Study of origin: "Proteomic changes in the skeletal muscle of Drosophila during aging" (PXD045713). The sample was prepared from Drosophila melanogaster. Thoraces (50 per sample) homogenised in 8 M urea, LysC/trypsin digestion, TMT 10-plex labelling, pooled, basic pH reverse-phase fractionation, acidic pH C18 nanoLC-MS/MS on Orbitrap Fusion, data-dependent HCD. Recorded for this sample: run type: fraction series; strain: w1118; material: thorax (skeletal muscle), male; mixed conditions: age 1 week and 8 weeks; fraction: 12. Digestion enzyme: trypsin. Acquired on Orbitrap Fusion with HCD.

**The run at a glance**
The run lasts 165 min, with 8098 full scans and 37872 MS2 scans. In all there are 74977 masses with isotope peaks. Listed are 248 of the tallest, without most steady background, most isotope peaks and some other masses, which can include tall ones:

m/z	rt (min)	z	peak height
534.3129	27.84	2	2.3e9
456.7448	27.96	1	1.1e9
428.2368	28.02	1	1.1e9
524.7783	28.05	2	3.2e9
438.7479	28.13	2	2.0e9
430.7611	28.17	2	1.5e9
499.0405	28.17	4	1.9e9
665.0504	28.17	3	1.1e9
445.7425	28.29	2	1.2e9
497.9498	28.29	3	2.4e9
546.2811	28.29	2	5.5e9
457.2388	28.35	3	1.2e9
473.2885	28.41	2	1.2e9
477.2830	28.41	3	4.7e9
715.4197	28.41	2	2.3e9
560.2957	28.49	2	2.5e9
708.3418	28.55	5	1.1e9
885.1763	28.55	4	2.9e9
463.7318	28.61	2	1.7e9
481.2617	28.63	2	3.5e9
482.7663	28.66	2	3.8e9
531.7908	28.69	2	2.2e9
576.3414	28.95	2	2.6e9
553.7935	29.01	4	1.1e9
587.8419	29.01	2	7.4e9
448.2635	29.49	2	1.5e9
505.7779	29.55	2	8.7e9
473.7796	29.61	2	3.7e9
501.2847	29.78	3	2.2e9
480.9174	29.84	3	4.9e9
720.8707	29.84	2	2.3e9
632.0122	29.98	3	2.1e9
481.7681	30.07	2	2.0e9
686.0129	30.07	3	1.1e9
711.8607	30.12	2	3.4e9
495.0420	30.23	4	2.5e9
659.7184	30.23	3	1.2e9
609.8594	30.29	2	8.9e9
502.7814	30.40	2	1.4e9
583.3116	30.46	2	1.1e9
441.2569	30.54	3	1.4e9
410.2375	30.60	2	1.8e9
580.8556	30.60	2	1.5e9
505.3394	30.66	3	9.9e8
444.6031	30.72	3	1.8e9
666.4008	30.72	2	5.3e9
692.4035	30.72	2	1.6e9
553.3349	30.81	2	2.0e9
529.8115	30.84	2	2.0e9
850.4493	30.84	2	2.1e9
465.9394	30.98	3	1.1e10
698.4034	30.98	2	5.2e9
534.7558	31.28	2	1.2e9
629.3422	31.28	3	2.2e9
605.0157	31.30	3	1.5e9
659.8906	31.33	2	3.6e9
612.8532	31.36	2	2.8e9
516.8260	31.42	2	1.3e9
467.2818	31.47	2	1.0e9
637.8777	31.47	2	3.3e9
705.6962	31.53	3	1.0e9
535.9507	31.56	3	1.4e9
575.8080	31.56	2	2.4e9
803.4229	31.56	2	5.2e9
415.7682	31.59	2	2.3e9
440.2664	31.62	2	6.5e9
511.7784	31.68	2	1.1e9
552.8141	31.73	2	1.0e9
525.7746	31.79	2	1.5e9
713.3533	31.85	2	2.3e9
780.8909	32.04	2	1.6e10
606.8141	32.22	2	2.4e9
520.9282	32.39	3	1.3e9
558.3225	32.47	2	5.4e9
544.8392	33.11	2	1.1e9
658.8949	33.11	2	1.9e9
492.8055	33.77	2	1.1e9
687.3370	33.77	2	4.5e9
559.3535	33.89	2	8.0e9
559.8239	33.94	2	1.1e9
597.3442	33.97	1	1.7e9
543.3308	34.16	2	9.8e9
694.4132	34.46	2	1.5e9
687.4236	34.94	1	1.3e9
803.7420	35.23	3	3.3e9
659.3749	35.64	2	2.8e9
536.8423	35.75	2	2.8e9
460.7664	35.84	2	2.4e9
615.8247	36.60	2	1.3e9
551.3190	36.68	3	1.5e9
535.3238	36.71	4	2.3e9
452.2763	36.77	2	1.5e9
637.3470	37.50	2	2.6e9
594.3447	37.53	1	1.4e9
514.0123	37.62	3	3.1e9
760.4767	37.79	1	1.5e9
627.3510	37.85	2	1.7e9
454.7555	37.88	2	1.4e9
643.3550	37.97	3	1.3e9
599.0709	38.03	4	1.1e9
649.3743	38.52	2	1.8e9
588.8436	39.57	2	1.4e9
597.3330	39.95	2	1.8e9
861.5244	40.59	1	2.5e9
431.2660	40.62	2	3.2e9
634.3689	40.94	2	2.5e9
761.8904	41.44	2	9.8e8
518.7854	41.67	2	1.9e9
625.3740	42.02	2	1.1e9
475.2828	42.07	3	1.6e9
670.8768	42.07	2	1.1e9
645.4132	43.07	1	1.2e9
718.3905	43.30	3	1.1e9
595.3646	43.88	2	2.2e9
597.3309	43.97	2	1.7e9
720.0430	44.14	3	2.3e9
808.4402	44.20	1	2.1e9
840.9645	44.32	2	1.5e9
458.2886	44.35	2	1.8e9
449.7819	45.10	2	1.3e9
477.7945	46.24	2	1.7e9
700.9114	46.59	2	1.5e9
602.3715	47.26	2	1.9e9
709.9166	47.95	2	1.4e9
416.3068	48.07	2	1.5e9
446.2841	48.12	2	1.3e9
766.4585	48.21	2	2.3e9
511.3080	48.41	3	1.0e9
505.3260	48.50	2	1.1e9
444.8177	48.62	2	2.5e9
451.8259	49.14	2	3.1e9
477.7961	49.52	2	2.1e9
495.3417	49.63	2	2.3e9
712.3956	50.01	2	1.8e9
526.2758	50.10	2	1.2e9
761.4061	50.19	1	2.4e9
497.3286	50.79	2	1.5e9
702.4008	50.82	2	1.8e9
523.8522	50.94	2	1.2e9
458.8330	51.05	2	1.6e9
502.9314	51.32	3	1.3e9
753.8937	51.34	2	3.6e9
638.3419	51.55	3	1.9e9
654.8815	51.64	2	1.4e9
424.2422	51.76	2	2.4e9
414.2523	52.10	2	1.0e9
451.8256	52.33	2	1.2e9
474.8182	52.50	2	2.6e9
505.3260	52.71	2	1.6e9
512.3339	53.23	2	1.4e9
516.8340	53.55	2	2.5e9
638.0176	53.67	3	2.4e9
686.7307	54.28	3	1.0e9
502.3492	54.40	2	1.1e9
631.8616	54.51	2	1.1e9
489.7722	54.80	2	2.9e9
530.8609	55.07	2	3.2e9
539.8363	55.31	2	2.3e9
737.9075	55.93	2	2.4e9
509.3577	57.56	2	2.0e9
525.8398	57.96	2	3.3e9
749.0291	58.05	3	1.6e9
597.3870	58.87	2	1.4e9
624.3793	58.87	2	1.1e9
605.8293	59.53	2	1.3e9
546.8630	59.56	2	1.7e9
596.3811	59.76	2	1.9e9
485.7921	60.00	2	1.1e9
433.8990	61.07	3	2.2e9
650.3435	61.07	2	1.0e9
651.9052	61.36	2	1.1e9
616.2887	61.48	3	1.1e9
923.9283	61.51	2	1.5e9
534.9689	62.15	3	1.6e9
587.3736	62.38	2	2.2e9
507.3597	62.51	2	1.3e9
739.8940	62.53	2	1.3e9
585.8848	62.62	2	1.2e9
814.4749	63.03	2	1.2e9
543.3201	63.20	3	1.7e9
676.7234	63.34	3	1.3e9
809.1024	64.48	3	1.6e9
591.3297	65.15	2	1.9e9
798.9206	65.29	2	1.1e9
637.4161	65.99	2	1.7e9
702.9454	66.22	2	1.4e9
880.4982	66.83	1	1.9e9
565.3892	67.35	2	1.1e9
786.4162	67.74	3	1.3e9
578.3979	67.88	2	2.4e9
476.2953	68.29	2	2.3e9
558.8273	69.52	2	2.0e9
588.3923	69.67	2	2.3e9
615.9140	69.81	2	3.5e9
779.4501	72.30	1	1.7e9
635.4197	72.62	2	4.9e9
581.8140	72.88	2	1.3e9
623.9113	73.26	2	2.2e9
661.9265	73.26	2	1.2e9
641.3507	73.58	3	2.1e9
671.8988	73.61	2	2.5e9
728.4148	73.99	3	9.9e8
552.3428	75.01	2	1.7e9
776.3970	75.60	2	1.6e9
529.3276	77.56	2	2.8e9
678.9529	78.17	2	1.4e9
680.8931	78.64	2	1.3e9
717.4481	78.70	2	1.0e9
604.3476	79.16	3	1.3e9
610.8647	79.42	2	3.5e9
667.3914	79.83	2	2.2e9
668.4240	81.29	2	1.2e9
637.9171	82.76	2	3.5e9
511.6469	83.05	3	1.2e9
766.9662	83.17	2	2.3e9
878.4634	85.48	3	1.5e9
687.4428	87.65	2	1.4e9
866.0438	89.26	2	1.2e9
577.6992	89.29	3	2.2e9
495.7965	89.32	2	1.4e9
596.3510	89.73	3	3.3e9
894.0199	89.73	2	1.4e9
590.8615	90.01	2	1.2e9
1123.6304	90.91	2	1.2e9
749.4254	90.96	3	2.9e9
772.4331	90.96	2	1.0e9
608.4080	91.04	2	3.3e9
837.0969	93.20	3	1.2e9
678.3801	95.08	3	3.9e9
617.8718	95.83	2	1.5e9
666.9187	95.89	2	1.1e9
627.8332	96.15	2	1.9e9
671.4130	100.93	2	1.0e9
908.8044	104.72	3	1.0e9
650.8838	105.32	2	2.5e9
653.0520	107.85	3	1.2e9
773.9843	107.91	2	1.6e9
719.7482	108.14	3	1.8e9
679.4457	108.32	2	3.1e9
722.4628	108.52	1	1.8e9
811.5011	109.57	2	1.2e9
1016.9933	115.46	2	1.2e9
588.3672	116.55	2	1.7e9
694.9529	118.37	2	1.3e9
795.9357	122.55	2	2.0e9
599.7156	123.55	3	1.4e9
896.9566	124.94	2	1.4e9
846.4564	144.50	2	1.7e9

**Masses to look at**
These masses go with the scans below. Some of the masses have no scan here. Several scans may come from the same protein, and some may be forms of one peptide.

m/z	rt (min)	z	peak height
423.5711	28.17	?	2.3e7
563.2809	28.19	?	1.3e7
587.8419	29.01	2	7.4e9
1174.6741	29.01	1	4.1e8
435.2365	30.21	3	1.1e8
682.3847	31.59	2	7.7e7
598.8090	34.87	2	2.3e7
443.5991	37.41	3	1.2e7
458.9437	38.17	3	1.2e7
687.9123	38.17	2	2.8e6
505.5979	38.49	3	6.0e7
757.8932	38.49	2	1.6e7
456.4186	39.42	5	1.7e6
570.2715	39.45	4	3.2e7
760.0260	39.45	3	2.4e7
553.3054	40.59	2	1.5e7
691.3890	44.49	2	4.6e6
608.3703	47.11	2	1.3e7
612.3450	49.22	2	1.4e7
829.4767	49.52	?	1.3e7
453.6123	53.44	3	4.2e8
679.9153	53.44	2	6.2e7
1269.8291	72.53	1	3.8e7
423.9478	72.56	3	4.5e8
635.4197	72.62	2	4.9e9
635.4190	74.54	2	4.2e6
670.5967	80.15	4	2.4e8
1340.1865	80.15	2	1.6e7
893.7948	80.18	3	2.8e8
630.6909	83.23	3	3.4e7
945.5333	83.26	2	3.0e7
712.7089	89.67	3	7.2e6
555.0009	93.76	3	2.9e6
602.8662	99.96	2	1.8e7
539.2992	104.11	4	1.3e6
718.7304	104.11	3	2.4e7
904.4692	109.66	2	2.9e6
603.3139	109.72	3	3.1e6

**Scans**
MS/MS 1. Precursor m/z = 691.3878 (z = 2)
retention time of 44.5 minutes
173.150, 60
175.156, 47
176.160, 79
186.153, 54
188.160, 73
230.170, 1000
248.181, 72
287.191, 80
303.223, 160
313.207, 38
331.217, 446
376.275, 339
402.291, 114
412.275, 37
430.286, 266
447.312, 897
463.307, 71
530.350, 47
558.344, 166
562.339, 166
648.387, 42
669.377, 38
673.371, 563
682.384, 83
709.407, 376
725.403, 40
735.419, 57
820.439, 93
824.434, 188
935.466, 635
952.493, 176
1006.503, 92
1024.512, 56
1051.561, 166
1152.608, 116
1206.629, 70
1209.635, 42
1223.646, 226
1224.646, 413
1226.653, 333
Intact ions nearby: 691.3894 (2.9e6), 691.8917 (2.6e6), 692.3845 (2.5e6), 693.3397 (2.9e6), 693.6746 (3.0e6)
Suggested sequence: (+229.16)-TVQDFDAK(+229.16) - firm
Protein: MIP29328p (Dmel\CG42554, E1JHX0)
Fragment assignments:
376.275	y1
447.312	y2
562.339	y3
709.407	y4
824.434	y5
952.493	y6
1051.561	y7
331.217	b1
430.286	b2
558.344	b3
673.371	b4
820.439	b5
935.466	b6
1006.503	b7
412.275	b2-H2O
303.223	a1
402.291	a2
530.350	a3
682.384	prec-H2O++
230.170	cleaved tag

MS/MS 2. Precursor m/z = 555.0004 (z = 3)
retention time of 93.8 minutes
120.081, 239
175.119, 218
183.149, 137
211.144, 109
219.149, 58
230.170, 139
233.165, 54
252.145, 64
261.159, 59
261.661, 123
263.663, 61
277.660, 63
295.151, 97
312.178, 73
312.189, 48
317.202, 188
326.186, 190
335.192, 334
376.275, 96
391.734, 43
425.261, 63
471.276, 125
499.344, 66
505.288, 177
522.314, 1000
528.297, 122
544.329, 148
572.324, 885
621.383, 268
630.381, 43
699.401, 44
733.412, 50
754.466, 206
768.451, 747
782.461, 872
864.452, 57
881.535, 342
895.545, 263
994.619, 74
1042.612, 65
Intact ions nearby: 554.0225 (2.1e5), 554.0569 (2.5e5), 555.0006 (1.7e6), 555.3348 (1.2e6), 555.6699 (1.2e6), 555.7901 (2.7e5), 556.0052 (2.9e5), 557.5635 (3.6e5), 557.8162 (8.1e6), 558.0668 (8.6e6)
Suggested sequence: (+229.16)-SPGTPLIFVPLHR - firm
Protein: BcDNA.GH07066 (mino, Q9Y137)
Fragment assignments:
175.119	y1
312.178	y2
425.261	y3
522.314	y4
261.661	y4++
621.383	y5
768.451	y6
881.535	y7
994.619	y8
317.202	b1
471.276	b3
572.324	b4
782.461	b6
895.545	b7
1042.612	b8
295.151	y2-NH3
505.288	y4-NH3
544.329	a4
754.466	a6
183.149	PL-CO internal
211.144	PL internal
233.165	IF-CO internal
261.159	IF internal
312.189	TPL internal
120.081	imm F
230.170	cleaved tag

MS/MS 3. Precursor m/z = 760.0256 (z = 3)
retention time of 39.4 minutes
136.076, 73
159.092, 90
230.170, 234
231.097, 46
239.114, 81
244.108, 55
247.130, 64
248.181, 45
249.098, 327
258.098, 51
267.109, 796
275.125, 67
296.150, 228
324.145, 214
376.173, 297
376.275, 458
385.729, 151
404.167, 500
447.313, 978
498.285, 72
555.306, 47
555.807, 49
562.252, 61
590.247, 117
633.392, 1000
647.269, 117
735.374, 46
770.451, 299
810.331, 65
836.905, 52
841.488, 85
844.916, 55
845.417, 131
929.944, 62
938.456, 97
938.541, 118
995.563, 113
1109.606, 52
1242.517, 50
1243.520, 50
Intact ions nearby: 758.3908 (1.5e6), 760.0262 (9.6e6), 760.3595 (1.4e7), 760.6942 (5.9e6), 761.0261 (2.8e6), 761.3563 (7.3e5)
Suggested sequence: (+42.01)-SHHWGYTEENGPAHWAK(+229.16) - firm
Protein: Carbonic anhydrase (CAH1, Q9V396)
Fragment assignments:
376.275	y1
447.313	y2
633.392	y3
770.451	y4
385.729	y4++
841.488	y5
938.541	y6
995.563	y7
498.285	y7++
1109.606	y8
555.306	y8++
844.916	y13++
267.109	b2
404.167	b3
590.247	b4
647.269	b5
810.331	b6
249.098	b2-H2O
239.114	a2
376.173	a3
562.252	a4
231.097	TE internal
244.108	WG internal
247.130	HH-CO internal
275.125	HH internal
296.150	HW-CO internal
324.145	HW internal
136.076	imm Y
159.092	imm W
230.170	cleaved tag
555.807	y8++ iso1

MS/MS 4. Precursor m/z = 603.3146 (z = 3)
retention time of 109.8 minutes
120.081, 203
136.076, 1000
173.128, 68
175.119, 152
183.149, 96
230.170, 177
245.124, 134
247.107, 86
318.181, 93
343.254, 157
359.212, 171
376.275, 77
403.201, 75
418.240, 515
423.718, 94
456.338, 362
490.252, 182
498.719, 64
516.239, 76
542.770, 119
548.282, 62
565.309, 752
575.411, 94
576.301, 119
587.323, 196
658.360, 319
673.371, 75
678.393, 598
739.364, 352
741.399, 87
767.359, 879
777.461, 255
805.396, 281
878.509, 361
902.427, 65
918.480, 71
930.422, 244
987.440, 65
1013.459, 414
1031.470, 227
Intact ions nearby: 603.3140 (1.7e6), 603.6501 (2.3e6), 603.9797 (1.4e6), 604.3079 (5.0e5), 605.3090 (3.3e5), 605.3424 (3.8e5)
Suggested sequence: (+229.16)-EMNYYTVLFGVSR - firm
Protein: Probable citrate synthase, mitochondrial (Cs1, Q9W401)
Fragment assignments:
175.119	y1
418.240	y4
565.309	y5
678.393	y6
777.461	y7
878.509	y8
359.212	b1
490.252	b2
767.359	b4
930.422	b5
1031.470	b6
245.124	y2-NH3
548.282	y5-NH3
1013.459	b6-H2O
576.301	a3
739.364	a4
902.427	a5
318.181	LFG internal
120.081	imm F
136.076	imm Y
230.170	cleaved tag

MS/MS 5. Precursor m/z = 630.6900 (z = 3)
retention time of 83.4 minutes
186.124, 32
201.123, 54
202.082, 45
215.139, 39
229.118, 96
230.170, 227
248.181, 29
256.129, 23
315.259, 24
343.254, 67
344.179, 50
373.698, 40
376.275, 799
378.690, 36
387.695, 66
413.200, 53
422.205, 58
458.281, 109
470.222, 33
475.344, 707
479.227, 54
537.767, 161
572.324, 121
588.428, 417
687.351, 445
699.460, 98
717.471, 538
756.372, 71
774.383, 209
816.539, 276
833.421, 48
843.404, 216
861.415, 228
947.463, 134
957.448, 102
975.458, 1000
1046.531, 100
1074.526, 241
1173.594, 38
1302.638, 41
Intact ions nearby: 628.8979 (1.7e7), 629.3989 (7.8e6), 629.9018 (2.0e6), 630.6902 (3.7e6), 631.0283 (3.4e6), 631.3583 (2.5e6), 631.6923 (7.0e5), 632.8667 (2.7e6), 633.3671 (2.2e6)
Suggested sequence: (+229.16)-LDNDSSNVVELVK(+229.16) - firm
Protein: Integrin beta-PS (mys, P11584)
Fragment assignments:
376.275	y1
475.344	y2
588.428	y3
717.471	y4
816.539	y5
343.254	b1
458.281	b2
572.324	b3
687.351	b4
774.383	b5
861.415	b6
975.458	b7
1074.526	b8
1173.594	b9
1302.638	b10
699.460	y4-H2O
756.372	b5-H2O
843.404	b6-H2O
957.448	b7-H2O
315.259	a1
833.421	a6
947.463	a7
1046.531	a8
201.123	VE-CO internal
202.082	SN internal
229.118	VE internal
230.170	cleaved tag

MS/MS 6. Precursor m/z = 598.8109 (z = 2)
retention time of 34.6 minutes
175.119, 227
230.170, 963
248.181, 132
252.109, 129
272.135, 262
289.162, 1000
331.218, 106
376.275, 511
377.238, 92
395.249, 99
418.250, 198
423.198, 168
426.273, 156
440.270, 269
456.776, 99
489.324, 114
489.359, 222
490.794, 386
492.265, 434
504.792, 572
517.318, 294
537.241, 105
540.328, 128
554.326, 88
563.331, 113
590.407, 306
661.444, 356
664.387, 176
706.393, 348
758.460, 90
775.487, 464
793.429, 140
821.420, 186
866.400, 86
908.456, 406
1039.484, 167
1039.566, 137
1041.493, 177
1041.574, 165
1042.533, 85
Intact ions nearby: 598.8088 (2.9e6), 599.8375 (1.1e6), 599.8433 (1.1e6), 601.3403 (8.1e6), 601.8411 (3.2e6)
Suggested sequence: (+229.16)-TSVFEDNR - firm
Protein: LD45836p (Vps37B, Q9VN88)
Fragment assignments:
175.119	y1
289.162	y2
866.400	y7
331.218	b1
418.250	b2
517.318	b3
664.387	b4
793.429	b5
908.456	b6
272.135	y2-NH3
489.324	a3
230.170	cleaved tag

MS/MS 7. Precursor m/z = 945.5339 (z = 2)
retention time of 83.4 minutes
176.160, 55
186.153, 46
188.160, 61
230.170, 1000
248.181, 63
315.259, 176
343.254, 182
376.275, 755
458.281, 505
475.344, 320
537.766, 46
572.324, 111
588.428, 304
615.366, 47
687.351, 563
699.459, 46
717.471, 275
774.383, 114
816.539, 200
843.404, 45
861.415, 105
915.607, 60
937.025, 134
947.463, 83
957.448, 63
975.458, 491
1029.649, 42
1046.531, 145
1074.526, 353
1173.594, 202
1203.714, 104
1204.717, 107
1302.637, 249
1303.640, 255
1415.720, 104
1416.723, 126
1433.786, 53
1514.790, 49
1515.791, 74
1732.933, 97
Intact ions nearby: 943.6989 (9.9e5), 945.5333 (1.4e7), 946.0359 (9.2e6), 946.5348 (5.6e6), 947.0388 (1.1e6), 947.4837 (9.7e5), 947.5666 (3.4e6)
Same neutral mass as scan 5, in a different charge state and at about the same time. Recurring here: scan 5's b8, b9, b10, y1, y2, y3, y4 and y5.
Suggested sequence: (+229.16)-LDNDSSNVVELVK(+229.16) - firm
Protein: Integrin beta-PS (mys, P11584)
Fragment assignments:
376.275	y1
475.344	y2
588.428	y3
717.471	y4
816.539	y5
915.607	y6
1029.649	y7
1203.714	y9
343.254	b1
458.281	b2
572.324	b3
687.351	b4
774.383	b5
861.415	b6
975.458	b7
1074.526	b8
1173.594	b9
1302.637	b10
1415.720	b11
1514.790	b12
699.459	y4-H2O
843.404	b6-H2O
957.448	b7-H2O
315.259	a1
947.463	a7
1046.531	a8
937.025	prec-NH3++
230.170	cleaved tag
1204.717	y9 iso1
1303.640	b10 iso1
1416.723	b11 iso1
1515.791	b12 iso1

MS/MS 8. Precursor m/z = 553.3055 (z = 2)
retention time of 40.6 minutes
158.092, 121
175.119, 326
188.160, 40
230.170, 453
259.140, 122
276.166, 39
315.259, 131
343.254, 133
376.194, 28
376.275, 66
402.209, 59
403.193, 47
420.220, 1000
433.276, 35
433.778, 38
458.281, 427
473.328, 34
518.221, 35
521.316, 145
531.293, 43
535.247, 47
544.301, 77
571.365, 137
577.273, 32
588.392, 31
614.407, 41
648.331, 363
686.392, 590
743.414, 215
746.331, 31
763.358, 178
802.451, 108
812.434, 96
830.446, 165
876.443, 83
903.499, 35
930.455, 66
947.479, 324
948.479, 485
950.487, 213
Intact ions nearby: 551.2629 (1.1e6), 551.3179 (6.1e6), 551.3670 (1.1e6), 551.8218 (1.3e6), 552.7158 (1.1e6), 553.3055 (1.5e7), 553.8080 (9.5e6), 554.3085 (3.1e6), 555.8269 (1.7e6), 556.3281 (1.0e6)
Suggested sequence: (+229.16)-IDLDGSTR - firm
Protein: Uncharacterized protein (CG14481, A1ZAX7)
Fragment assignments:
175.119	y1
276.166	y2
420.220	y4
535.247	y5
648.331	y6
763.358	y7
343.254	b1
458.281	b2
571.365	b3
686.392	b4
743.414	b5
830.446	b6
158.092	y1-NH3
259.140	y2-NH3
402.209	y4-H2O
403.193	y4-NH3
518.221	y5-NH3
746.331	y7-NH3
812.434	b6-H2O
315.259	a1
802.451	a6
544.301	prec-H2O++
230.170	cleaved tag

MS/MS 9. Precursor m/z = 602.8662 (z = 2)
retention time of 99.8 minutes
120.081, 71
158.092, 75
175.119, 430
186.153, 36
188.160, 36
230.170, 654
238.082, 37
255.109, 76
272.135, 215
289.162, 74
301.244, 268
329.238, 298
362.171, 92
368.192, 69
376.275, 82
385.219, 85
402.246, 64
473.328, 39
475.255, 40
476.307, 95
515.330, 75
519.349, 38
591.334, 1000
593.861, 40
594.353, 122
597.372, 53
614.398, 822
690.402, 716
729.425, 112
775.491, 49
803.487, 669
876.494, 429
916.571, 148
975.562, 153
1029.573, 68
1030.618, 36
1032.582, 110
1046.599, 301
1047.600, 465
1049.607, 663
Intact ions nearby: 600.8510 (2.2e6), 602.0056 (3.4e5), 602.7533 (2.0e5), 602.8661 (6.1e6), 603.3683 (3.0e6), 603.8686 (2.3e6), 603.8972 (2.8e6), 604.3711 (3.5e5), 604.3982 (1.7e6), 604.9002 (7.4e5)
Suggested sequence: (+229.16)-VFDVLLNR - firm
Protein: FI23935p1 (CG9257-RA, T1W1L4)
Fragment assignments:
175.119	y1
289.162	y2
402.246	y3
515.330	y4
614.398	y5
729.425	y6
876.494	y7
329.238	b1
476.307	b2
591.334	b3
690.402	b4
803.487	b5
916.571	b6
1030.618	b7
158.092	y1-NH3
272.135	y2-NH3
385.219	y3-NH3
597.372	y5-NH3
301.244	a1
775.491	a5
593.861	prec-H2O++
594.353	prec-NH3++
362.171	FDV internal
475.255	FDVL internal
120.081	imm F
230.170	cleaved tag

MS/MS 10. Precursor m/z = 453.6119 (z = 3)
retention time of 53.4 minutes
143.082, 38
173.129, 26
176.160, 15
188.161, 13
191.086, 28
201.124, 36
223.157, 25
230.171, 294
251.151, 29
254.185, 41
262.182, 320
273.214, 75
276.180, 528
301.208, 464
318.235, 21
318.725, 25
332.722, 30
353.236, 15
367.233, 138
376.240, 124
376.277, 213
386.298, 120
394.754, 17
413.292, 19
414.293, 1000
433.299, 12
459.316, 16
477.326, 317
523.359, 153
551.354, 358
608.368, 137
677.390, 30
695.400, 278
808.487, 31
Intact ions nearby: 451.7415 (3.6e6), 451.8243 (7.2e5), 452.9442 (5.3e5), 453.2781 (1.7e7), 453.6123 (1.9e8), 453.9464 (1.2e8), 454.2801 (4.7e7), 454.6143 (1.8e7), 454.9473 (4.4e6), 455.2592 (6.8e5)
Suggested sequence: (+229.16)-ALHLSMTK(+229.16) - firm
Protein: Cytochrome b-c1 complex subunit 7 (UQCR-14, Q9VXI6)
Fragment assignments:
376.277	y1
477.326	y2
608.368	y3
695.400	y4
808.487	y5
301.208	b1
414.293	b2
551.354	b3
276.180	b3++
332.722	b4++
376.240	b5++
459.316	y2-H2O
677.390	y4-H2O
367.233	b5-H2O++
273.214	a1
386.298	a2
523.359	a3
173.129	LS-CO internal
201.124	LS internal
223.157	LH-CO internal
251.151	LH internal
230.171	cleaved tag

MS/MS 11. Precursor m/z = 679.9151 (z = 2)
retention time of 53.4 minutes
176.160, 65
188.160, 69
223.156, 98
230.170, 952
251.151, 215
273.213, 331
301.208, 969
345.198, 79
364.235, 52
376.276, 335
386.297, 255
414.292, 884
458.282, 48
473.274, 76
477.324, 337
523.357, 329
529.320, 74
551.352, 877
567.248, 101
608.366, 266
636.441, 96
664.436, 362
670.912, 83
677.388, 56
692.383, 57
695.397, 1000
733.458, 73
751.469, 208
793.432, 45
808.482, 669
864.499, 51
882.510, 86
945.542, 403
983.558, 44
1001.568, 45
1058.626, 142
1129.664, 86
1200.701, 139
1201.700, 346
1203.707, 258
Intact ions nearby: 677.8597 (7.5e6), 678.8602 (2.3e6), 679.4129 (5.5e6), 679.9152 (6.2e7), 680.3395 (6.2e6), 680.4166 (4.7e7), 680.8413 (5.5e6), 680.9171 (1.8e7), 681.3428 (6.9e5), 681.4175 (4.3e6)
The same neutral mass as scan 10, in a different charge state and at about the same time. The peaks in common include that scan's b1, b2, b3, y1, y2, y3, y4 and y5.
Suggested sequence: (+229.16)-ALHLSMTK(+229.16) - firm
Protein: Cytochrome b-c1 complex subunit 7 (UQCR-14, Q9VXI6)
Fragment assignments:
376.276	y1
477.324	y2
608.366	y3
695.397	y4
808.482	y5
945.542	y6
473.274	y6++
1058.626	y7
301.208	b1
414.292	b2
551.352	b3
664.436	b4
751.469	b5
882.510	b6
983.558	b7
677.388	y4-H2O
733.458	b5-H2O
864.499	b6-H2O
273.213	a1
386.297	a2
523.357	a3
636.441	a4
670.912	prec-H2O++
223.156	LH-CO internal
251.151	LH internal
364.235	LHL internal
230.170	cleaved tag

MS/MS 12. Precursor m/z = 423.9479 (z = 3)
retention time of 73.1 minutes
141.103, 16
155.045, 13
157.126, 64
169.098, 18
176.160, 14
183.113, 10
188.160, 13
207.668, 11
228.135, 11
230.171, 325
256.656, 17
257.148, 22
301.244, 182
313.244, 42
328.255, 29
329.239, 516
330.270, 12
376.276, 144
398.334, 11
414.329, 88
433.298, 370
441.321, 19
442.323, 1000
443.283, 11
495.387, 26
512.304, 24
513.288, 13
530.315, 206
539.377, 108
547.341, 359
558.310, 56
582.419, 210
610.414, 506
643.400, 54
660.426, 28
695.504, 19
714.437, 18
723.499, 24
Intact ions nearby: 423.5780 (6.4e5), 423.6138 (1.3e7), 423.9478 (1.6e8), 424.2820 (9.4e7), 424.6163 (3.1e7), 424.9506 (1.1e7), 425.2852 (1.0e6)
Suggested sequence: (+229.16)-VIPALNGK(+229.16) - firm
Protein: Glyceraldehyde-3-phosphate dehydrogenase 1 (Gapdh1, P07486) (or a close relative)
Fragment assignments:
376.276	y1
433.298	y2
547.341	y3
660.426	y4
329.239	b1
442.323	b2
539.377	b3
610.414	b4
723.499	b5
530.315	y3-NH3
643.400	y4-NH3
714.437	y5-NH3
301.244	a1
414.329	a2
582.419	a4
695.504	a5
141.103	PA-CO internal
169.098	PA internal
228.135	LN internal
230.171	cleaved tag

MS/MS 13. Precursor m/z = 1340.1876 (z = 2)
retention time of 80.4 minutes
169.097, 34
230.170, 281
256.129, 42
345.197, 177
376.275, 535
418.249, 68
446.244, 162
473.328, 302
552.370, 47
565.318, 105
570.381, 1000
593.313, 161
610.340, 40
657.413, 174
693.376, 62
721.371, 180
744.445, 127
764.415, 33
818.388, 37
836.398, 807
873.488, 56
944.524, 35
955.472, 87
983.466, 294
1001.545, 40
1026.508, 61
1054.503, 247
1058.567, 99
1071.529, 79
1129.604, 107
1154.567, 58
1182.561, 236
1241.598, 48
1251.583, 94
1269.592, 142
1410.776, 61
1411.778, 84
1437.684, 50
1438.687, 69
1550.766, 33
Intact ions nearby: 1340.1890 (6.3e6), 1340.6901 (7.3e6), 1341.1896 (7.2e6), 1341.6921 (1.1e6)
Suggested sequence: (+229.16)-DTFQDFAQSPAIAGGAESSPPK(+229.16) - firm
Protein: MICOS complex subunit MIC13 homolog QIL1 (QIL1, Q9VVH3)
Fragment assignments:
376.275	y1
473.328	y2
570.381	y3
657.413	y4
744.445	y5
873.488	y6
944.524	y7
1001.545	y8
1058.567	y9
1129.604	y10
1410.776	y13
345.197	b1
446.244	b2
593.313	b3
721.371	b4
836.398	b5
983.466	b6
1054.503	b7
1182.561	b8
1269.592	b9
1437.684	b11
1550.766	b12
552.370	y3-H2O
818.388	b5-H2O
1251.583	b9-H2O
418.249	a2
565.318	a3
693.376	a4
955.472	a6
1026.508	a7
1154.567	a8
1241.598	a9
169.097	PA internal
256.129	SPA internal
230.170	cleaved tag
1411.778	y13 iso1
1438.687	b11 iso1

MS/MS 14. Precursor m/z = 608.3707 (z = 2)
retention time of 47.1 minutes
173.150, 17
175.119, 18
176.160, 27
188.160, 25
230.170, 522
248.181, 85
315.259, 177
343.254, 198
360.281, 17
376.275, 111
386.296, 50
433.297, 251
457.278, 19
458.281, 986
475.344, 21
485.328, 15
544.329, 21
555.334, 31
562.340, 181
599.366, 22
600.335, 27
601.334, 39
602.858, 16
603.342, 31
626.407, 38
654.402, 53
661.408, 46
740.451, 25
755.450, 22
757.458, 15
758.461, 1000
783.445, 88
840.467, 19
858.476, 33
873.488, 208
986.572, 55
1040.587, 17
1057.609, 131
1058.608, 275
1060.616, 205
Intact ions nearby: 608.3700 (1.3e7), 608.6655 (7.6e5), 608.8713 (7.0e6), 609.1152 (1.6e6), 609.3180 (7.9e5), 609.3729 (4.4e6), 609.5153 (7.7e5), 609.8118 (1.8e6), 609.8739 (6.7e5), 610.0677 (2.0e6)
Suggested sequence: (+229.16)-IDPVEGK(+229.16) - firm
Protein: BcDNA.GH07066 (mino, Q9Y137)
Fragment assignments:
376.275	y1
433.297	y2
562.340	y3
661.408	y4
758.461	y5
873.488	y6
343.254	b1
458.281	b2
555.334	b3
654.402	b4
783.445	b5
840.467	b6
544.329	y3-H2O
740.451	y5-H2O
315.259	a1
626.407	a4
755.450	a5
599.366	prec-H2O++
230.170	cleaved tag

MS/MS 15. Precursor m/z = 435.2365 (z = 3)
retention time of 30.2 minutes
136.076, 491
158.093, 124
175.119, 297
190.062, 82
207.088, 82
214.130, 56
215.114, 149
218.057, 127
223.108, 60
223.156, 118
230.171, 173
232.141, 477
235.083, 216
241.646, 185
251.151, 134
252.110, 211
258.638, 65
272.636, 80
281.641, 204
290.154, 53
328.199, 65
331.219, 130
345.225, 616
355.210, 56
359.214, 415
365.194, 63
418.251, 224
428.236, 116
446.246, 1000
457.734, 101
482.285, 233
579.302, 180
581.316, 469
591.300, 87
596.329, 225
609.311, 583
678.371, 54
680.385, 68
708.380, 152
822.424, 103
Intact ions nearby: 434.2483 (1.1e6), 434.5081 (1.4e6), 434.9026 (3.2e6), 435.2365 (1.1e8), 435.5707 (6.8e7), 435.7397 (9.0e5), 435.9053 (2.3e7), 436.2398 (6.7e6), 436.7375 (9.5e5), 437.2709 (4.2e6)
Suggested sequence: (+229.16)-ESYVNHLGR - firm
Protein: GH08048p (Dmel\CG1774, Q9V9W4)
Fragment assignments:
175.119	y1
232.141	y2
345.225	y3
482.285	y4
241.646	y4++
596.329	y5
359.214	b1
446.246	b2
609.311	b3
708.380	b4
822.424	b5
158.093	y1-NH3
214.130	y2-H2O
215.114	y2-NH3
328.199	y3-NH3
579.302	y5-NH3
290.154	y5-NH3++
678.371	y6-NH3
428.236	b2-H2O
591.300	b3-H2O
331.219	a1
418.251	a2
581.316	a3
680.385	a4
223.156	HL-CO internal
251.151	HL internal
252.110	NH internal
365.194	NHL internal
136.076	imm Y
230.171	cleaved tag

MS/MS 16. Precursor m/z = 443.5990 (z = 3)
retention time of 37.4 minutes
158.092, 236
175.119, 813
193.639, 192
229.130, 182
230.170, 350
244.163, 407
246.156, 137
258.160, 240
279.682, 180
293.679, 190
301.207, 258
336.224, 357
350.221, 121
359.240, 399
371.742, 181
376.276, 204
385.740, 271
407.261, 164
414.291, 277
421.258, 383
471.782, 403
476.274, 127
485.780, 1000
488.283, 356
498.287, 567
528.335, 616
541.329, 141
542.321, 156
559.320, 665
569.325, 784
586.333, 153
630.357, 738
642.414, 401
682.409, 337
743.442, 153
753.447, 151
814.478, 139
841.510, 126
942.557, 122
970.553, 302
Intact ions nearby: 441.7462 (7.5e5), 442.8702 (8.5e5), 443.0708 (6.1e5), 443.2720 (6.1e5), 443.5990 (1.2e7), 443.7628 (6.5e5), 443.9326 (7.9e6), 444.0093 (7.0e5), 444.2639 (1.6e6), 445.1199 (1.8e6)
Suggested sequence: no confident match

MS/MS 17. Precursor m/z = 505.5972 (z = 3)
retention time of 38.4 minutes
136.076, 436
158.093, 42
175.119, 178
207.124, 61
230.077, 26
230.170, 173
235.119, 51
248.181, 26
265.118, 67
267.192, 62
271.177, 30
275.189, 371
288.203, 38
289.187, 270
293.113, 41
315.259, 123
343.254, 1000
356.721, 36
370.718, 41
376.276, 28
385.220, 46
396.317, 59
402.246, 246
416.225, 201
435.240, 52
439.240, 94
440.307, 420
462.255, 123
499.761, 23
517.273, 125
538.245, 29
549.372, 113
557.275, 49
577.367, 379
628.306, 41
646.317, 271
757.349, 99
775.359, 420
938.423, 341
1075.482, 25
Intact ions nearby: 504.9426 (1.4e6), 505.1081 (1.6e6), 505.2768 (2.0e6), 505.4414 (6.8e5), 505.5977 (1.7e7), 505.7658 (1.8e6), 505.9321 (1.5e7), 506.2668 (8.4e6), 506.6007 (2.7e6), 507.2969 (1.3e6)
Suggested sequence: (+229.16)-LPHYEEDNLR - firm
Protein: Glutathione S transferase E2 (GstE2, Q7JYZ9)
Fragment assignments:
175.119	y1
288.203	y2
402.246	y3
517.273	y4
646.317	y5
775.359	y6
938.423	y7
1075.482	y8
538.245	y8++
343.254	b1
440.307	b2
577.367	b3
289.187	b3++
370.718	b4++
435.240	b5++
499.761	b6++
557.275	b7++
158.093	y1-NH3
271.177	y2-NH3
385.220	y3-NH3
628.306	y5-H2O
757.349	y6-H2O
315.259	a1
549.372	a3
207.124	PH-CO internal
230.077	DN internal
235.119	PH internal
265.118	YE-CO internal
293.113	YE internal
136.076	imm Y
230.170	cleaved tag

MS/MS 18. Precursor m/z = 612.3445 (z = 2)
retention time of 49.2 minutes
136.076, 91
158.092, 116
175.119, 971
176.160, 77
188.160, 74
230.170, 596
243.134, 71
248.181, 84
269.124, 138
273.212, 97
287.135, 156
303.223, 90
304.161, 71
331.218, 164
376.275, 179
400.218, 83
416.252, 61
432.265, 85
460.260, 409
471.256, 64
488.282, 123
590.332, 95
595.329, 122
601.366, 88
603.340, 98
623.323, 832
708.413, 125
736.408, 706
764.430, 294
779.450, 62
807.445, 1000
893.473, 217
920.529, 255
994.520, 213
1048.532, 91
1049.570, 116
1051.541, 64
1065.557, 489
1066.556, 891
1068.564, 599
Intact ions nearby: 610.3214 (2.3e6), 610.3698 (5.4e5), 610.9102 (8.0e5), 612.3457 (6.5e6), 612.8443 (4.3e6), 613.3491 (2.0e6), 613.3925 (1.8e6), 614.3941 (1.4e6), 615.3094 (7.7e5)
Suggested sequence: (+229.16)-TEYIALER - firm
Protein: Orion, isoform B (orion, Q7KVT8)
Fragment assignments:
175.119	y1
304.161	y2
488.282	y4
601.366	y5
764.430	y6
893.473	y7
331.218	b1
460.260	b2
623.323	b3
736.408	b4
807.445	b5
920.529	b6
1049.570	b7
158.092	y1-NH3
287.135	y2-NH3
400.218	y3-NH3
471.256	y4-NH3
303.223	a1
432.265	a2
595.329	a3
708.413	a4
779.450	a5
603.340	prec-H2O++
243.134	LE internal
136.076	imm Y
230.170	cleaved tag

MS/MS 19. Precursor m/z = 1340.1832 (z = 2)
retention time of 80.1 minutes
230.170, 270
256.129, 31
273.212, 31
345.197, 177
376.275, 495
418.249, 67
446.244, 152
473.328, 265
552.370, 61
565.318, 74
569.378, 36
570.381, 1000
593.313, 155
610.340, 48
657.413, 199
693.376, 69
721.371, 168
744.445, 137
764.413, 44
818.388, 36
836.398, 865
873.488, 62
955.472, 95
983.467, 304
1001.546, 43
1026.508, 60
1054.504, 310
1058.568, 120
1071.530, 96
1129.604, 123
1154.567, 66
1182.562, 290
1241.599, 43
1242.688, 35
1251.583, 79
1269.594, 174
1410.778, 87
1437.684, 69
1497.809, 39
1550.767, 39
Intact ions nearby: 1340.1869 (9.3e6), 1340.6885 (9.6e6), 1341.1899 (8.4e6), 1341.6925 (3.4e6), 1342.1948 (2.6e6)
The same precursor as scan 13 and at about the same time. The peaks in common include scan 13's y3, y4, y5, y6, y8, y9, y10 and y13.
Suggested sequence: (+229.16)-DTFQDFAQSPAIAGGAESSPPK(+229.16) - firm
Protein: MICOS complex subunit MIC13 homolog QIL1 (QIL1, Q9VVH3)
Fragment assignments:
376.275	y1
473.328	y2
570.381	y3
657.413	y4
744.445	y5
873.488	y6
1001.546	y8
1058.568	y9
1129.604	y10
1242.688	y11
1410.778	y13
1497.809	y14
345.197	b1
446.244	b2
593.313	b3
721.371	b4
836.398	b5
983.467	b6
1054.504	b7
1182.562	b8
1269.594	b9
1437.684	b11
1550.767	b12
552.370	y3-H2O
818.388	b5-H2O
1251.583	b9-H2O
418.249	a2
565.318	a3
693.376	a4
955.472	a6
1026.508	a7
1154.567	a8
1241.599	a9
256.129	SPA internal
230.170	cleaved tag

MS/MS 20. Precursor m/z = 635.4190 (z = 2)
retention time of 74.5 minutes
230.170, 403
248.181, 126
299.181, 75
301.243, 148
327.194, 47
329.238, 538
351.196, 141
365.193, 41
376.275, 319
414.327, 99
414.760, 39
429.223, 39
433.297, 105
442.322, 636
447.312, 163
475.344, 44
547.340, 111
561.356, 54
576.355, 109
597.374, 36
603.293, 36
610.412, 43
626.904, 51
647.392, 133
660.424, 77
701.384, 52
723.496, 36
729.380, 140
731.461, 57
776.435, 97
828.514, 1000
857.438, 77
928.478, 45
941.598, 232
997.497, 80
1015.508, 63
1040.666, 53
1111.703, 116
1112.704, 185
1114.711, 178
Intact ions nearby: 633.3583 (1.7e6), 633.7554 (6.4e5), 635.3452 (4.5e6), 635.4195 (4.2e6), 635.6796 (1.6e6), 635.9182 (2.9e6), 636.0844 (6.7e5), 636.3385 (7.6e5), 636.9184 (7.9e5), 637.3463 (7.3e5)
The same neutral mass as scan 12, in a different charge state. Recurring here: scan 12's b1, b2, b4, b5, y1, y2, y3 and y4.
Suggested sequence: (+229.16)-VIPALNGK(+229.16) - firm
Protein: Glyceraldehyde-3-phosphate dehydrogenase 1 (Gapdh1, P07486) (or a close relative)
Fragment assignments:
376.275	y1
433.297	y2
547.340	y3
660.424	y4
731.461	y5
828.514	y6
414.760	y6++
941.598	y7
329.238	b1
442.322	b2
610.412	b4
723.496	b5
301.243	a1
414.327	a2
626.904	prec-NH3++
230.170	cleaved tag

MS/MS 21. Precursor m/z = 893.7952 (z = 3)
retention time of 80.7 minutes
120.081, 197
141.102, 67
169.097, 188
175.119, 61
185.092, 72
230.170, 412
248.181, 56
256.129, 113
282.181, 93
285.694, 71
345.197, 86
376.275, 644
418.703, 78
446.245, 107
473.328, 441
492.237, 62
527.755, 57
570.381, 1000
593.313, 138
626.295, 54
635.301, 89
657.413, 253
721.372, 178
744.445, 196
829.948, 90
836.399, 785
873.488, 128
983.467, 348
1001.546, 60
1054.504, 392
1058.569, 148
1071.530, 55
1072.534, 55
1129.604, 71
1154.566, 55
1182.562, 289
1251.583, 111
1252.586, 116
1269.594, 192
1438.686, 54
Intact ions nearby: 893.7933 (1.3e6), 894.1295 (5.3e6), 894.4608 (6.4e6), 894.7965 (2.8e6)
Same neutral mass as scan 13, in a different charge state and at about the same time. Recurring here: scan 13's y2, y3, y4, y5, y6, y8, y9 and y10.
Suggested sequence: (+229.16)-DTFQDFAQSPAIAGGAESSPPK(+229.16) - firm
Protein: MICOS complex subunit MIC13 homolog QIL1 (QIL1, Q9VVH3)
Fragment assignments:
376.275	y1
473.328	y2
570.381	y3
285.694	y3++
657.413	y4
744.445	y5
873.488	y6
1001.546	y8
1058.569	y9
1129.604	y10
345.197	b1
446.245	b2
593.313	b3
721.372	b4
836.399	b5
983.467	b6
1054.504	b7
1182.562	b8
1269.594	b9
1251.583	b9-H2O
1154.566	a8
141.102	PA-CO internal
169.097	PA internal
185.092	SP internal
256.129	SPA internal
282.181	PAI internal
120.081	imm F
230.170	cleaved tag
1252.586	b9-H2O iso1

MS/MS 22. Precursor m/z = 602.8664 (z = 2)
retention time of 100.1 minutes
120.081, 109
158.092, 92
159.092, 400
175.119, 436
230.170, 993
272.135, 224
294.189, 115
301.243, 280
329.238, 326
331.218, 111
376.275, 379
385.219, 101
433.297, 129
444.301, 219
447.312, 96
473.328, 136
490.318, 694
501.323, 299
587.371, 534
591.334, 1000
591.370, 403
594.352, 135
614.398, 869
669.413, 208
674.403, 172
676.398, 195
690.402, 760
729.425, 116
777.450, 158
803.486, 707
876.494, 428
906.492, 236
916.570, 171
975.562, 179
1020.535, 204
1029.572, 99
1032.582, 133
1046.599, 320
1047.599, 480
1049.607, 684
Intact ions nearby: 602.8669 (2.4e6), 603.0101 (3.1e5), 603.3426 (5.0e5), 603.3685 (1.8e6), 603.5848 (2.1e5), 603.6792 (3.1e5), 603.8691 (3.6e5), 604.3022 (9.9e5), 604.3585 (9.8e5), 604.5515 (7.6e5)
The same precursor as scan 9 and at about the same time. Recurring here: scan 9's b3, b4, b5, b6, y1, y5, y6 and y7.
Suggested sequence: (+229.16)-VFDVLLNR - firm
Protein: FI23935p1 (CG9257-RA, T1W1L4)
Fragment assignments:
175.119	y1
614.398	y5
729.425	y6
876.494	y7
329.238	b1
591.334	b3
690.402	b4
803.486	b5
916.570	b6
158.092	y1-NH3
272.135	y2-NH3
385.219	y3-NH3
301.243	a1
594.352	prec-NH3++
120.081	imm F
230.170	cleaved tag

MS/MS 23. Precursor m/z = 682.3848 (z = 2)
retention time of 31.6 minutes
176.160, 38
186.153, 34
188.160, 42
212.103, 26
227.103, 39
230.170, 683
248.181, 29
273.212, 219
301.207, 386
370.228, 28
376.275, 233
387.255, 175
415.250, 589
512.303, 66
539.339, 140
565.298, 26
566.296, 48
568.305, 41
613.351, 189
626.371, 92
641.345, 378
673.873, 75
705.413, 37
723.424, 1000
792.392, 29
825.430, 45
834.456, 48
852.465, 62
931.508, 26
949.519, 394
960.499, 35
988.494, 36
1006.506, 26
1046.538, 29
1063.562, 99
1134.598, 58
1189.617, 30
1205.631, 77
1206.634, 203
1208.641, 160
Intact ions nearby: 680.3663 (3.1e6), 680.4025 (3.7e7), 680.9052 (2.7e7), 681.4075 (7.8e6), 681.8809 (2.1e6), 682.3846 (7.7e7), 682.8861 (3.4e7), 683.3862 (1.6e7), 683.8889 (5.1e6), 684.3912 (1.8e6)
Suggested sequence: (+229.16)-ANPEPSYK(+229.16) - firm
Protein: MIP14396p (nrm-RB, D2NUF0)
Fragment assignments:
376.275	y1
539.339	y2
626.371	y3
723.424	y4
852.465	y5
949.519	y6
1063.562	y7
301.207	b1
415.250	b2
512.303	b3
641.345	b4
825.430	b6
988.494	b7
705.413	y4-H2O
834.456	y5-H2O
931.508	y6-H2O
1046.538	y7-NH3
273.212	a1
387.255	a2
613.351	a4
960.499	a7
673.873	prec-NH3++
212.103	NP internal
227.103	PE internal
230.170	cleaved tag

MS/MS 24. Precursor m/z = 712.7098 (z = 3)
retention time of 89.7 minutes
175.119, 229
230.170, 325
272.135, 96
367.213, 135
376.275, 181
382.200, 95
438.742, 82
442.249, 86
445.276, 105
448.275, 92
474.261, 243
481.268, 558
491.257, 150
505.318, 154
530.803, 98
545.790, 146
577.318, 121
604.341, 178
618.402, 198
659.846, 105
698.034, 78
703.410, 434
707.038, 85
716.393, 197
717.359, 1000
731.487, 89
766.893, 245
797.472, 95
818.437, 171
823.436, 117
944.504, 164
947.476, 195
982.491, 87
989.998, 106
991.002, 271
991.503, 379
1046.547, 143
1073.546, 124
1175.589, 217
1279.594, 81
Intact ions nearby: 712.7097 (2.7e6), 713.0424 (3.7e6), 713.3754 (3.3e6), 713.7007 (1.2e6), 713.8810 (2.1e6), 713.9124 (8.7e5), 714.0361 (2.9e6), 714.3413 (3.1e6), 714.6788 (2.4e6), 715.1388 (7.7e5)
Suggested sequence: (+229.16)-FAERLDEVEDVLTTNR - firm
Protein: Complex I-49kD (ND-49, Q9V4E0)
Fragment assignments:
175.119	y1
491.257	y4
604.341	y5
703.410	y6
818.437	y7
947.476	y8
1046.547	y9
1175.589	y10
448.275	b2
577.318	b3
367.213	b4++
481.268	b6++
545.790	b7++
659.846	b9++
717.359	b10++
766.893	b11++
823.436	b12++
272.135	y2-NH3
716.393	b4-NH3
944.504	b6-NH3
1073.546	b7-NH3
707.038	prec-NH3+++
230.170	cleaved tag

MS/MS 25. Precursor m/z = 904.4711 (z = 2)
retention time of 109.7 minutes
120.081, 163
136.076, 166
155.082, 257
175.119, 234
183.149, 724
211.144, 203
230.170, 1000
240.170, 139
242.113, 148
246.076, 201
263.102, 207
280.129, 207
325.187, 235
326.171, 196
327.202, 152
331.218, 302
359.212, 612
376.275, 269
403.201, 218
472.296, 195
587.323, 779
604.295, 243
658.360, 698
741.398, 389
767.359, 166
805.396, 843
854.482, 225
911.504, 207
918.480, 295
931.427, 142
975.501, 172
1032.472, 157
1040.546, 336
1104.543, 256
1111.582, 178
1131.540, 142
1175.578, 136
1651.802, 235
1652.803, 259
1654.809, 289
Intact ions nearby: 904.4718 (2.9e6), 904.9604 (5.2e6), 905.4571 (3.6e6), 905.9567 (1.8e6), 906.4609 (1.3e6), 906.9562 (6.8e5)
Same neutral mass as scan 4, in a different charge state and at about the same time. The peaks in common include that scan's b1, b4 and y1.
Suggested sequence: (+229.16)-EMNYYTVLFGVSR - good
Protein: Probable citrate synthase, mitochondrial (Cs1, Q9W401)
Fragment assignments:
175.119	y1
359.212	b1
604.295	b3
767.359	b4
331.218	a1
120.081	imm F
136.076	imm Y
230.170	cleaved tag

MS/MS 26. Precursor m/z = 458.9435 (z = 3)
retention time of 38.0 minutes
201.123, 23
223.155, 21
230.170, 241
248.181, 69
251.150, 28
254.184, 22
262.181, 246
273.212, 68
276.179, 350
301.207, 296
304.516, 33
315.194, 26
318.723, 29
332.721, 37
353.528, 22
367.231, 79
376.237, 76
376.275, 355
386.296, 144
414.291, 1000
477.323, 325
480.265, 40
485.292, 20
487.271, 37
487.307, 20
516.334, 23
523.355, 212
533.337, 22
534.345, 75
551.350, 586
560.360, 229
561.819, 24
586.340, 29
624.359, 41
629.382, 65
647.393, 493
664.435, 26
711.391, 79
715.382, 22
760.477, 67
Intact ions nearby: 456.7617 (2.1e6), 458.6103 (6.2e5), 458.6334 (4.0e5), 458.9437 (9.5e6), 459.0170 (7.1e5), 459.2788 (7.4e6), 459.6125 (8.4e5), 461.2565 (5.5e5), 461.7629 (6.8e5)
Against scan 11, this peptide measures about 15.99 Da heavier. The peaks in common include scan 11's b1, b2, b3, b4, y1 and y2. Shifted by that mass: that scan's y3 to 624.359, y4 to 711.391.
Suggested sequence: (+229.16)-ALHLSM(+15.99)TK(+229.16) - firm
Protein: Cytochrome b-c1 complex subunit 7 (UQCR-14, Q9VXI6)
Fragment assignments:
376.275	y1
477.323	y2
624.359	y3
711.391	y4
301.207	b1
414.291	b2
551.350	b3
276.179	b3++
664.435	b4
332.721	b4++
376.237	b5++
560.360	y3-CH4SO
647.393	y4-CH4SO
760.477	y5-CH4SO
533.337	b3-H2O
367.231	b5-H2O++
273.212	a1
386.296	a2
523.355	a3
201.123	LS internal
223.155	LH-CO internal
251.150	LH internal
230.170	cleaved tag

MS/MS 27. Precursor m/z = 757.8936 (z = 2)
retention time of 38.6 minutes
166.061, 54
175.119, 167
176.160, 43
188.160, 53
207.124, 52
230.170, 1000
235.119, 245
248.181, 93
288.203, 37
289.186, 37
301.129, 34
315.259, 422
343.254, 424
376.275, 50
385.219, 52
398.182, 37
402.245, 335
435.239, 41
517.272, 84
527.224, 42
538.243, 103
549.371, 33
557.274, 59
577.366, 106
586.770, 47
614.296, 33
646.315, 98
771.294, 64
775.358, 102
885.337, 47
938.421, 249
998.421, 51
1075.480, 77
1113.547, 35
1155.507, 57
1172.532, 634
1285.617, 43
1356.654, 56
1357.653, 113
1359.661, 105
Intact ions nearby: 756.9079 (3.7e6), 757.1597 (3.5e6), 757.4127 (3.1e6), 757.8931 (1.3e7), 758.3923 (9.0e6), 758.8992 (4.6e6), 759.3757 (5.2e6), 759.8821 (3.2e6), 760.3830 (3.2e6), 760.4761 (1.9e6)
The same neutral mass as scan 17, at another charge and at about the same time. Recurring here: scan 17's y2, y3, y4, y5, y6, y7, y8 and y8++.
Suggested sequence: (+229.16)-LPHYEEDNLR - firm
Protein: Glutathione S transferase E2 (GstE2, Q7JYZ9)
Fragment assignments:
175.119	y1
288.203	y2
402.245	y3
517.272	y4
646.315	y5
775.358	y6
938.421	y7
1075.480	y8
538.243	y8++
1172.532	y9
586.770	y9++
343.254	b1
577.366	b3
435.239	b5++
1113.547	b7
557.274	b7++
614.296	b8++
385.219	y3-NH3
1155.507	y9-NH3
315.259	a1
549.371	a3
207.124	PH-CO internal
235.119	PH internal
301.129	HY internal
398.182	PHY internal
527.224	PHYE internal
771.294	PHYEED internal
230.170	cleaved tag

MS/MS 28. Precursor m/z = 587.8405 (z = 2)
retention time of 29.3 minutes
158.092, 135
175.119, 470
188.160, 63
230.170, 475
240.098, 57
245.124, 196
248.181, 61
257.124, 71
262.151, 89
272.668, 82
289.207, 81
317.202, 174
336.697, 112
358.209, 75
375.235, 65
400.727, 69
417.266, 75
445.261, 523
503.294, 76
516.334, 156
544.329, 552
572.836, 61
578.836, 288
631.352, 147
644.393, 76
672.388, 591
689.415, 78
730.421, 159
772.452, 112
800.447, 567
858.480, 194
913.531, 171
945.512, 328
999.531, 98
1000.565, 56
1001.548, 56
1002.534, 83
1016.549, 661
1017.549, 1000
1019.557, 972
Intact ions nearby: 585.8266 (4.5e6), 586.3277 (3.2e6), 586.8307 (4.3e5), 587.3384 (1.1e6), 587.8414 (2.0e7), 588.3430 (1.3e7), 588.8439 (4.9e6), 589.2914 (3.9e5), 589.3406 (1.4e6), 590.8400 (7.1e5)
Suggested sequence: (+229.16)-SQVQQLSR - firm
Protein: Probable citrate synthase, mitochondrial (Cs1, Q9W401)
Fragment assignments:
175.119	y1
262.151	y2
375.235	y3
503.294	y4
631.352	y5
730.421	y6
858.480	y7
317.202	b1
445.261	b2
544.329	b3
672.388	b4
800.447	b5
913.531	b6
1000.565	b7
158.092	y1-NH3
245.124	y2-NH3
358.209	y3-NH3
289.207	a1
417.266	a2
516.334	a3
644.393	a4
772.452	a5
578.836	prec-H2O++
257.124	QQ internal
230.170	cleaved tag

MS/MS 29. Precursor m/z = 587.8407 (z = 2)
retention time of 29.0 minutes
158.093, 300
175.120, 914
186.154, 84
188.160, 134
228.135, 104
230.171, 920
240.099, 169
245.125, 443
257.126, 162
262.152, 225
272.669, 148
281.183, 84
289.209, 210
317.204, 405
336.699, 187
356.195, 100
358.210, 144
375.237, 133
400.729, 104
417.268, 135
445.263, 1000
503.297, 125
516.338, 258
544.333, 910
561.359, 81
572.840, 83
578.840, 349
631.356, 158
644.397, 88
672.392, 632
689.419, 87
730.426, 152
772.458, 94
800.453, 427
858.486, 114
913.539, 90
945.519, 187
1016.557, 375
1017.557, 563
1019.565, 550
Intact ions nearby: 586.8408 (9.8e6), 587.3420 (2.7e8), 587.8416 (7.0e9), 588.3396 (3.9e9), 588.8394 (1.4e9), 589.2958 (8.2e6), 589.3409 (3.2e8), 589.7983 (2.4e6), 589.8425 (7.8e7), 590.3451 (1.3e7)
Same precursor as scan 28 and at about the same time. Shared peaks include scan 28's b6, y1, y2, y3, y4, y5, y6 and y7.
Suggested sequence: (+229.16)-SQVQQLSR - firm
Protein: Probable citrate synthase, mitochondrial (Cs1, Q9W401)
Fragment assignments:
175.120	y1
262.152	y2
375.237	y3
503.297	y4
631.356	y5
730.426	y6
858.486	y7
317.204	b1
445.263	b2
544.333	b3
672.392	b4
800.453	b5
913.539	b6
158.093	y1-NH3
245.125	y2-NH3
358.210	y3-NH3
289.209	a1
417.268	a2
516.338	a3
644.397	a4
772.458	a5
578.840	prec-H2O++
228.135	QV internal
257.126	QQ internal
356.195	QVQ internal
230.171	cleaved tag

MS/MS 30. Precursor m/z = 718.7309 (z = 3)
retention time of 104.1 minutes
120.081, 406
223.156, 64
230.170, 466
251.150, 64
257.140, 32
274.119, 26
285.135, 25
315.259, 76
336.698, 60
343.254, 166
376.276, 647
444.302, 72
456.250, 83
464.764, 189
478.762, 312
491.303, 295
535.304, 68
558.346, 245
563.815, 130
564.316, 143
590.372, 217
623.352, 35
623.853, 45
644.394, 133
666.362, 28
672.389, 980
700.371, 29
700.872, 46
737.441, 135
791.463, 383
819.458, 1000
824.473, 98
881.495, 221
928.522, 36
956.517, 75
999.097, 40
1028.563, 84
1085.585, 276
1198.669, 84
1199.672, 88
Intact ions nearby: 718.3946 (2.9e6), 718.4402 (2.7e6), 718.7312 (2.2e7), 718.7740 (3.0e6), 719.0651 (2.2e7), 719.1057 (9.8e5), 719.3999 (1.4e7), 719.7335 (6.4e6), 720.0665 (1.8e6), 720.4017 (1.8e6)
Suggested sequence: (+229.16)-ITNNFHLGFGSFVDK(+229.16) - firm
Protein: Integrin beta-PS (mys, P11584)
Fragment assignments:
376.276	y1
491.303	y2
590.372	y3
737.441	y4
824.473	y5
881.495	y6
1028.563	y7
1085.585	y8
1198.669	y9
343.254	b1
444.302	b2
558.346	b3
672.389	b4
819.458	b5
956.517	b6
478.762	b6++
535.304	b7++
563.815	b8++
700.371	b11-H2O++
315.259	a1
644.394	a4
791.463	a5
928.522	a6
223.156	HL-CO internal
251.150	HL internal
257.140	FH-CO internal
285.135	FH internal
120.081	imm F
230.170	cleaved tag
564.316	b8++ iso1
700.872	b11-H2O++ iso1
1199.672	y9 iso1

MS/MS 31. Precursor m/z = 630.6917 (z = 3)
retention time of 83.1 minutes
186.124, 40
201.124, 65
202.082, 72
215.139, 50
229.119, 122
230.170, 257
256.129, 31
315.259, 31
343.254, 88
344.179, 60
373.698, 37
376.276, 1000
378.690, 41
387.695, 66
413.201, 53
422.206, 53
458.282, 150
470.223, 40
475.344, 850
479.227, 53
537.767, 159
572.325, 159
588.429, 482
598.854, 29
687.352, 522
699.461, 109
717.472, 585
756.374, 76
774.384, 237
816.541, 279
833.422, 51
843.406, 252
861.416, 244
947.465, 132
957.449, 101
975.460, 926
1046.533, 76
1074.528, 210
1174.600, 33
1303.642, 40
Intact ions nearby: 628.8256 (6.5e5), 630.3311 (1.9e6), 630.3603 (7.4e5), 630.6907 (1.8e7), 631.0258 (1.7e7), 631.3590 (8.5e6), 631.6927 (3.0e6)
Same neutral mass as scan 7, at another charge and at about the same time. Recurring here: that scan's b6, b7, b8, y1, y2, y3, y4 and y5.
Suggested sequence: (+229.16)-LDNDSSNVVELVK(+229.16) - firm
Protein: Integrin beta-PS (mys, P11584)
Fragment assignments:
376.276	y1
475.344	y2
588.429	y3
717.472	y4
816.541	y5
343.254	b1
458.282	b2
572.325	b3
687.352	b4
774.384	b5
861.416	b6
975.460	b7
1074.528	b8
699.461	y4-H2O
756.374	b5-H2O
843.406	b6-H2O
957.449	b7-H2O
315.259	a1
833.422	a6
947.465	a7
1046.533	a8
201.124	VE-CO internal
202.082	SN internal
229.119	VE internal
230.170	cleaved tag

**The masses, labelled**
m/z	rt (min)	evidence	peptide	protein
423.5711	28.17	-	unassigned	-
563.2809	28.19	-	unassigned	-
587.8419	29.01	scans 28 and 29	(+229.16)-SQVQQLSR	Cs1
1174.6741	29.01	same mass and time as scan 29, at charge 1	(+229.16)-SQVQQLSR	Cs1
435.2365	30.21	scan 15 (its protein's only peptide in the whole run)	(+229.16)-ESYVNHLGR	GH08048p (Q9V9W4) (rests on one peptide)
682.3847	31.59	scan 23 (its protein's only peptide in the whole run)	(+229.16)-ANPEPSYK(+229.16)	nrm-RB (rests on one peptide)
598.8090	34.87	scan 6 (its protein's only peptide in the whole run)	(+229.16)-TSVFEDNR	Vps37B (rests on one peptide)
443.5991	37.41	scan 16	unassigned	-
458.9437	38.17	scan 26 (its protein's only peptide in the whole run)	(+229.16)-ALHLSM(+15.99)TK(+229.16)	UQCR-14 (rests on one peptide)
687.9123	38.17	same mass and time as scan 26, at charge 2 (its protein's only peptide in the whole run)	(+229.16)-ALHLSM(+15.99)TK(+229.16)	UQCR-14 (rests on one peptide)
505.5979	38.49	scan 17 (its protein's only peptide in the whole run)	(+229.16)-LPHYEEDNLR	GstE2 (rests on one peptide)
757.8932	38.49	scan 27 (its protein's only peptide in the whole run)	(+229.16)-LPHYEEDNLR	GstE2 (rests on one peptide)
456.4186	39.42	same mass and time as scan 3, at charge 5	(+42.01)-SHHWGYTEENGPAHWAK(+229.16)	CAH1
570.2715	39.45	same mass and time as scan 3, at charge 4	(+42.01)-SHHWGYTEENGPAHWAK(+229.16)	CAH1
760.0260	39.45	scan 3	(+42.01)-SHHWGYTEENGPAHWAK(+229.16)	CAH1
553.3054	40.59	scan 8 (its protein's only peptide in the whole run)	(+229.16)-IDLDGSTR	Uncharacterized protein (A1ZAX7) (rests on one peptide)
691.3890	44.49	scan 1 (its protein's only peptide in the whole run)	(+229.16)-TVQDFDAK(+229.16)	MIP29328p (E1JHX0) (rests on one peptide)
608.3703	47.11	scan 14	(+229.16)-IDPVEGK(+229.16)	mino
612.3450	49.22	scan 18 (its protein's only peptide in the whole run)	(+229.16)-TEYIALER	orion (rests on one peptide)
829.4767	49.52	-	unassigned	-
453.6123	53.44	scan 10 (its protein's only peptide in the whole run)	(+229.16)-ALHLSMTK(+229.16)	UQCR-14 (rests on one peptide)
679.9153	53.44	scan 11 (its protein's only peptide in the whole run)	(+229.16)-ALHLSMTK(+229.16)	UQCR-14 (rests on one peptide)
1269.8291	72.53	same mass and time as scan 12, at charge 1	(+229.16)-VIPALNGK(+229.16)	Gapdh1 (or a close relative)
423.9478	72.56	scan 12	(+229.16)-VIPALNGK(+229.16)	Gapdh1 (or a close relative)
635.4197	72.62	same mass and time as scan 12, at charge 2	(+229.16)-VIPALNGK(+229.16)	Gapdh1 (or a close relative)
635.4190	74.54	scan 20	(+229.16)-VIPALNGK(+229.16)	Gapdh1 (or a close relative)
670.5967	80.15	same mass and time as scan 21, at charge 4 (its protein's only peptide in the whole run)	(+229.16)-DTFQDFAQSPAIAGGAESSPPK(+229.16)	QIL1 (rests on one peptide)
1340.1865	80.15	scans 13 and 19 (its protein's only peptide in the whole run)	(+229.16)-DTFQDFAQSPAIAGGAESSPPK(+229.16)	QIL1 (rests on one peptide)
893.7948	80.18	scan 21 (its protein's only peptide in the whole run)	(+229.16)-DTFQDFAQSPAIAGGAESSPPK(+229.16)	QIL1 (rests on one peptide)
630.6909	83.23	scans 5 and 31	(+229.16)-LDNDSSNVVELVK(+229.16)	mys
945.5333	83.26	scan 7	(+229.16)-LDNDSSNVVELVK(+229.16)	mys
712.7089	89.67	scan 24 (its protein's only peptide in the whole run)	(+229.16)-FAERLDEVEDVLTTNR	ND-49 (rests on one peptide)
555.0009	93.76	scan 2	(+229.16)-SPGTPLIFVPLHR	mino
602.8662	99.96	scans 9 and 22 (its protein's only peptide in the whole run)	(+229.16)-VFDVLLNR	FI23935p1 (T1W1L4) (rests on one peptide)
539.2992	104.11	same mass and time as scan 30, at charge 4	(+229.16)-ITNNFHLGFGSFVDK(+229.16)	mys
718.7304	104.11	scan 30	(+229.16)-ITNNFHLGFGSFVDK(+229.16)	mys
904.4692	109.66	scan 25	(+229.16)-EMNYYTVLFGVSR	Cs1
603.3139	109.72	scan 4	(+229.16)-EMNYYTVLFGVSR	Cs1

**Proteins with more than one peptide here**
- Scans 2 and 14: 2 peptides of BcDNA.GH07066 (mino, Q9Y137). These scans cover residues 252-264 and 313-319 of its 850 residues.
- Scans 4, 25, 28 and 29: 2 peptides of Probable citrate synthase, mitochondrial (Cs1, Q9W401). These scans cover residues 133-140 and 417-429 of its 464 residues.
- Scans 5, 7, 30 and 31: 2 peptides of Integrin beta-PS (mys, P11584). These scans cover residues 218-232 and 401-413 of its 846 residues.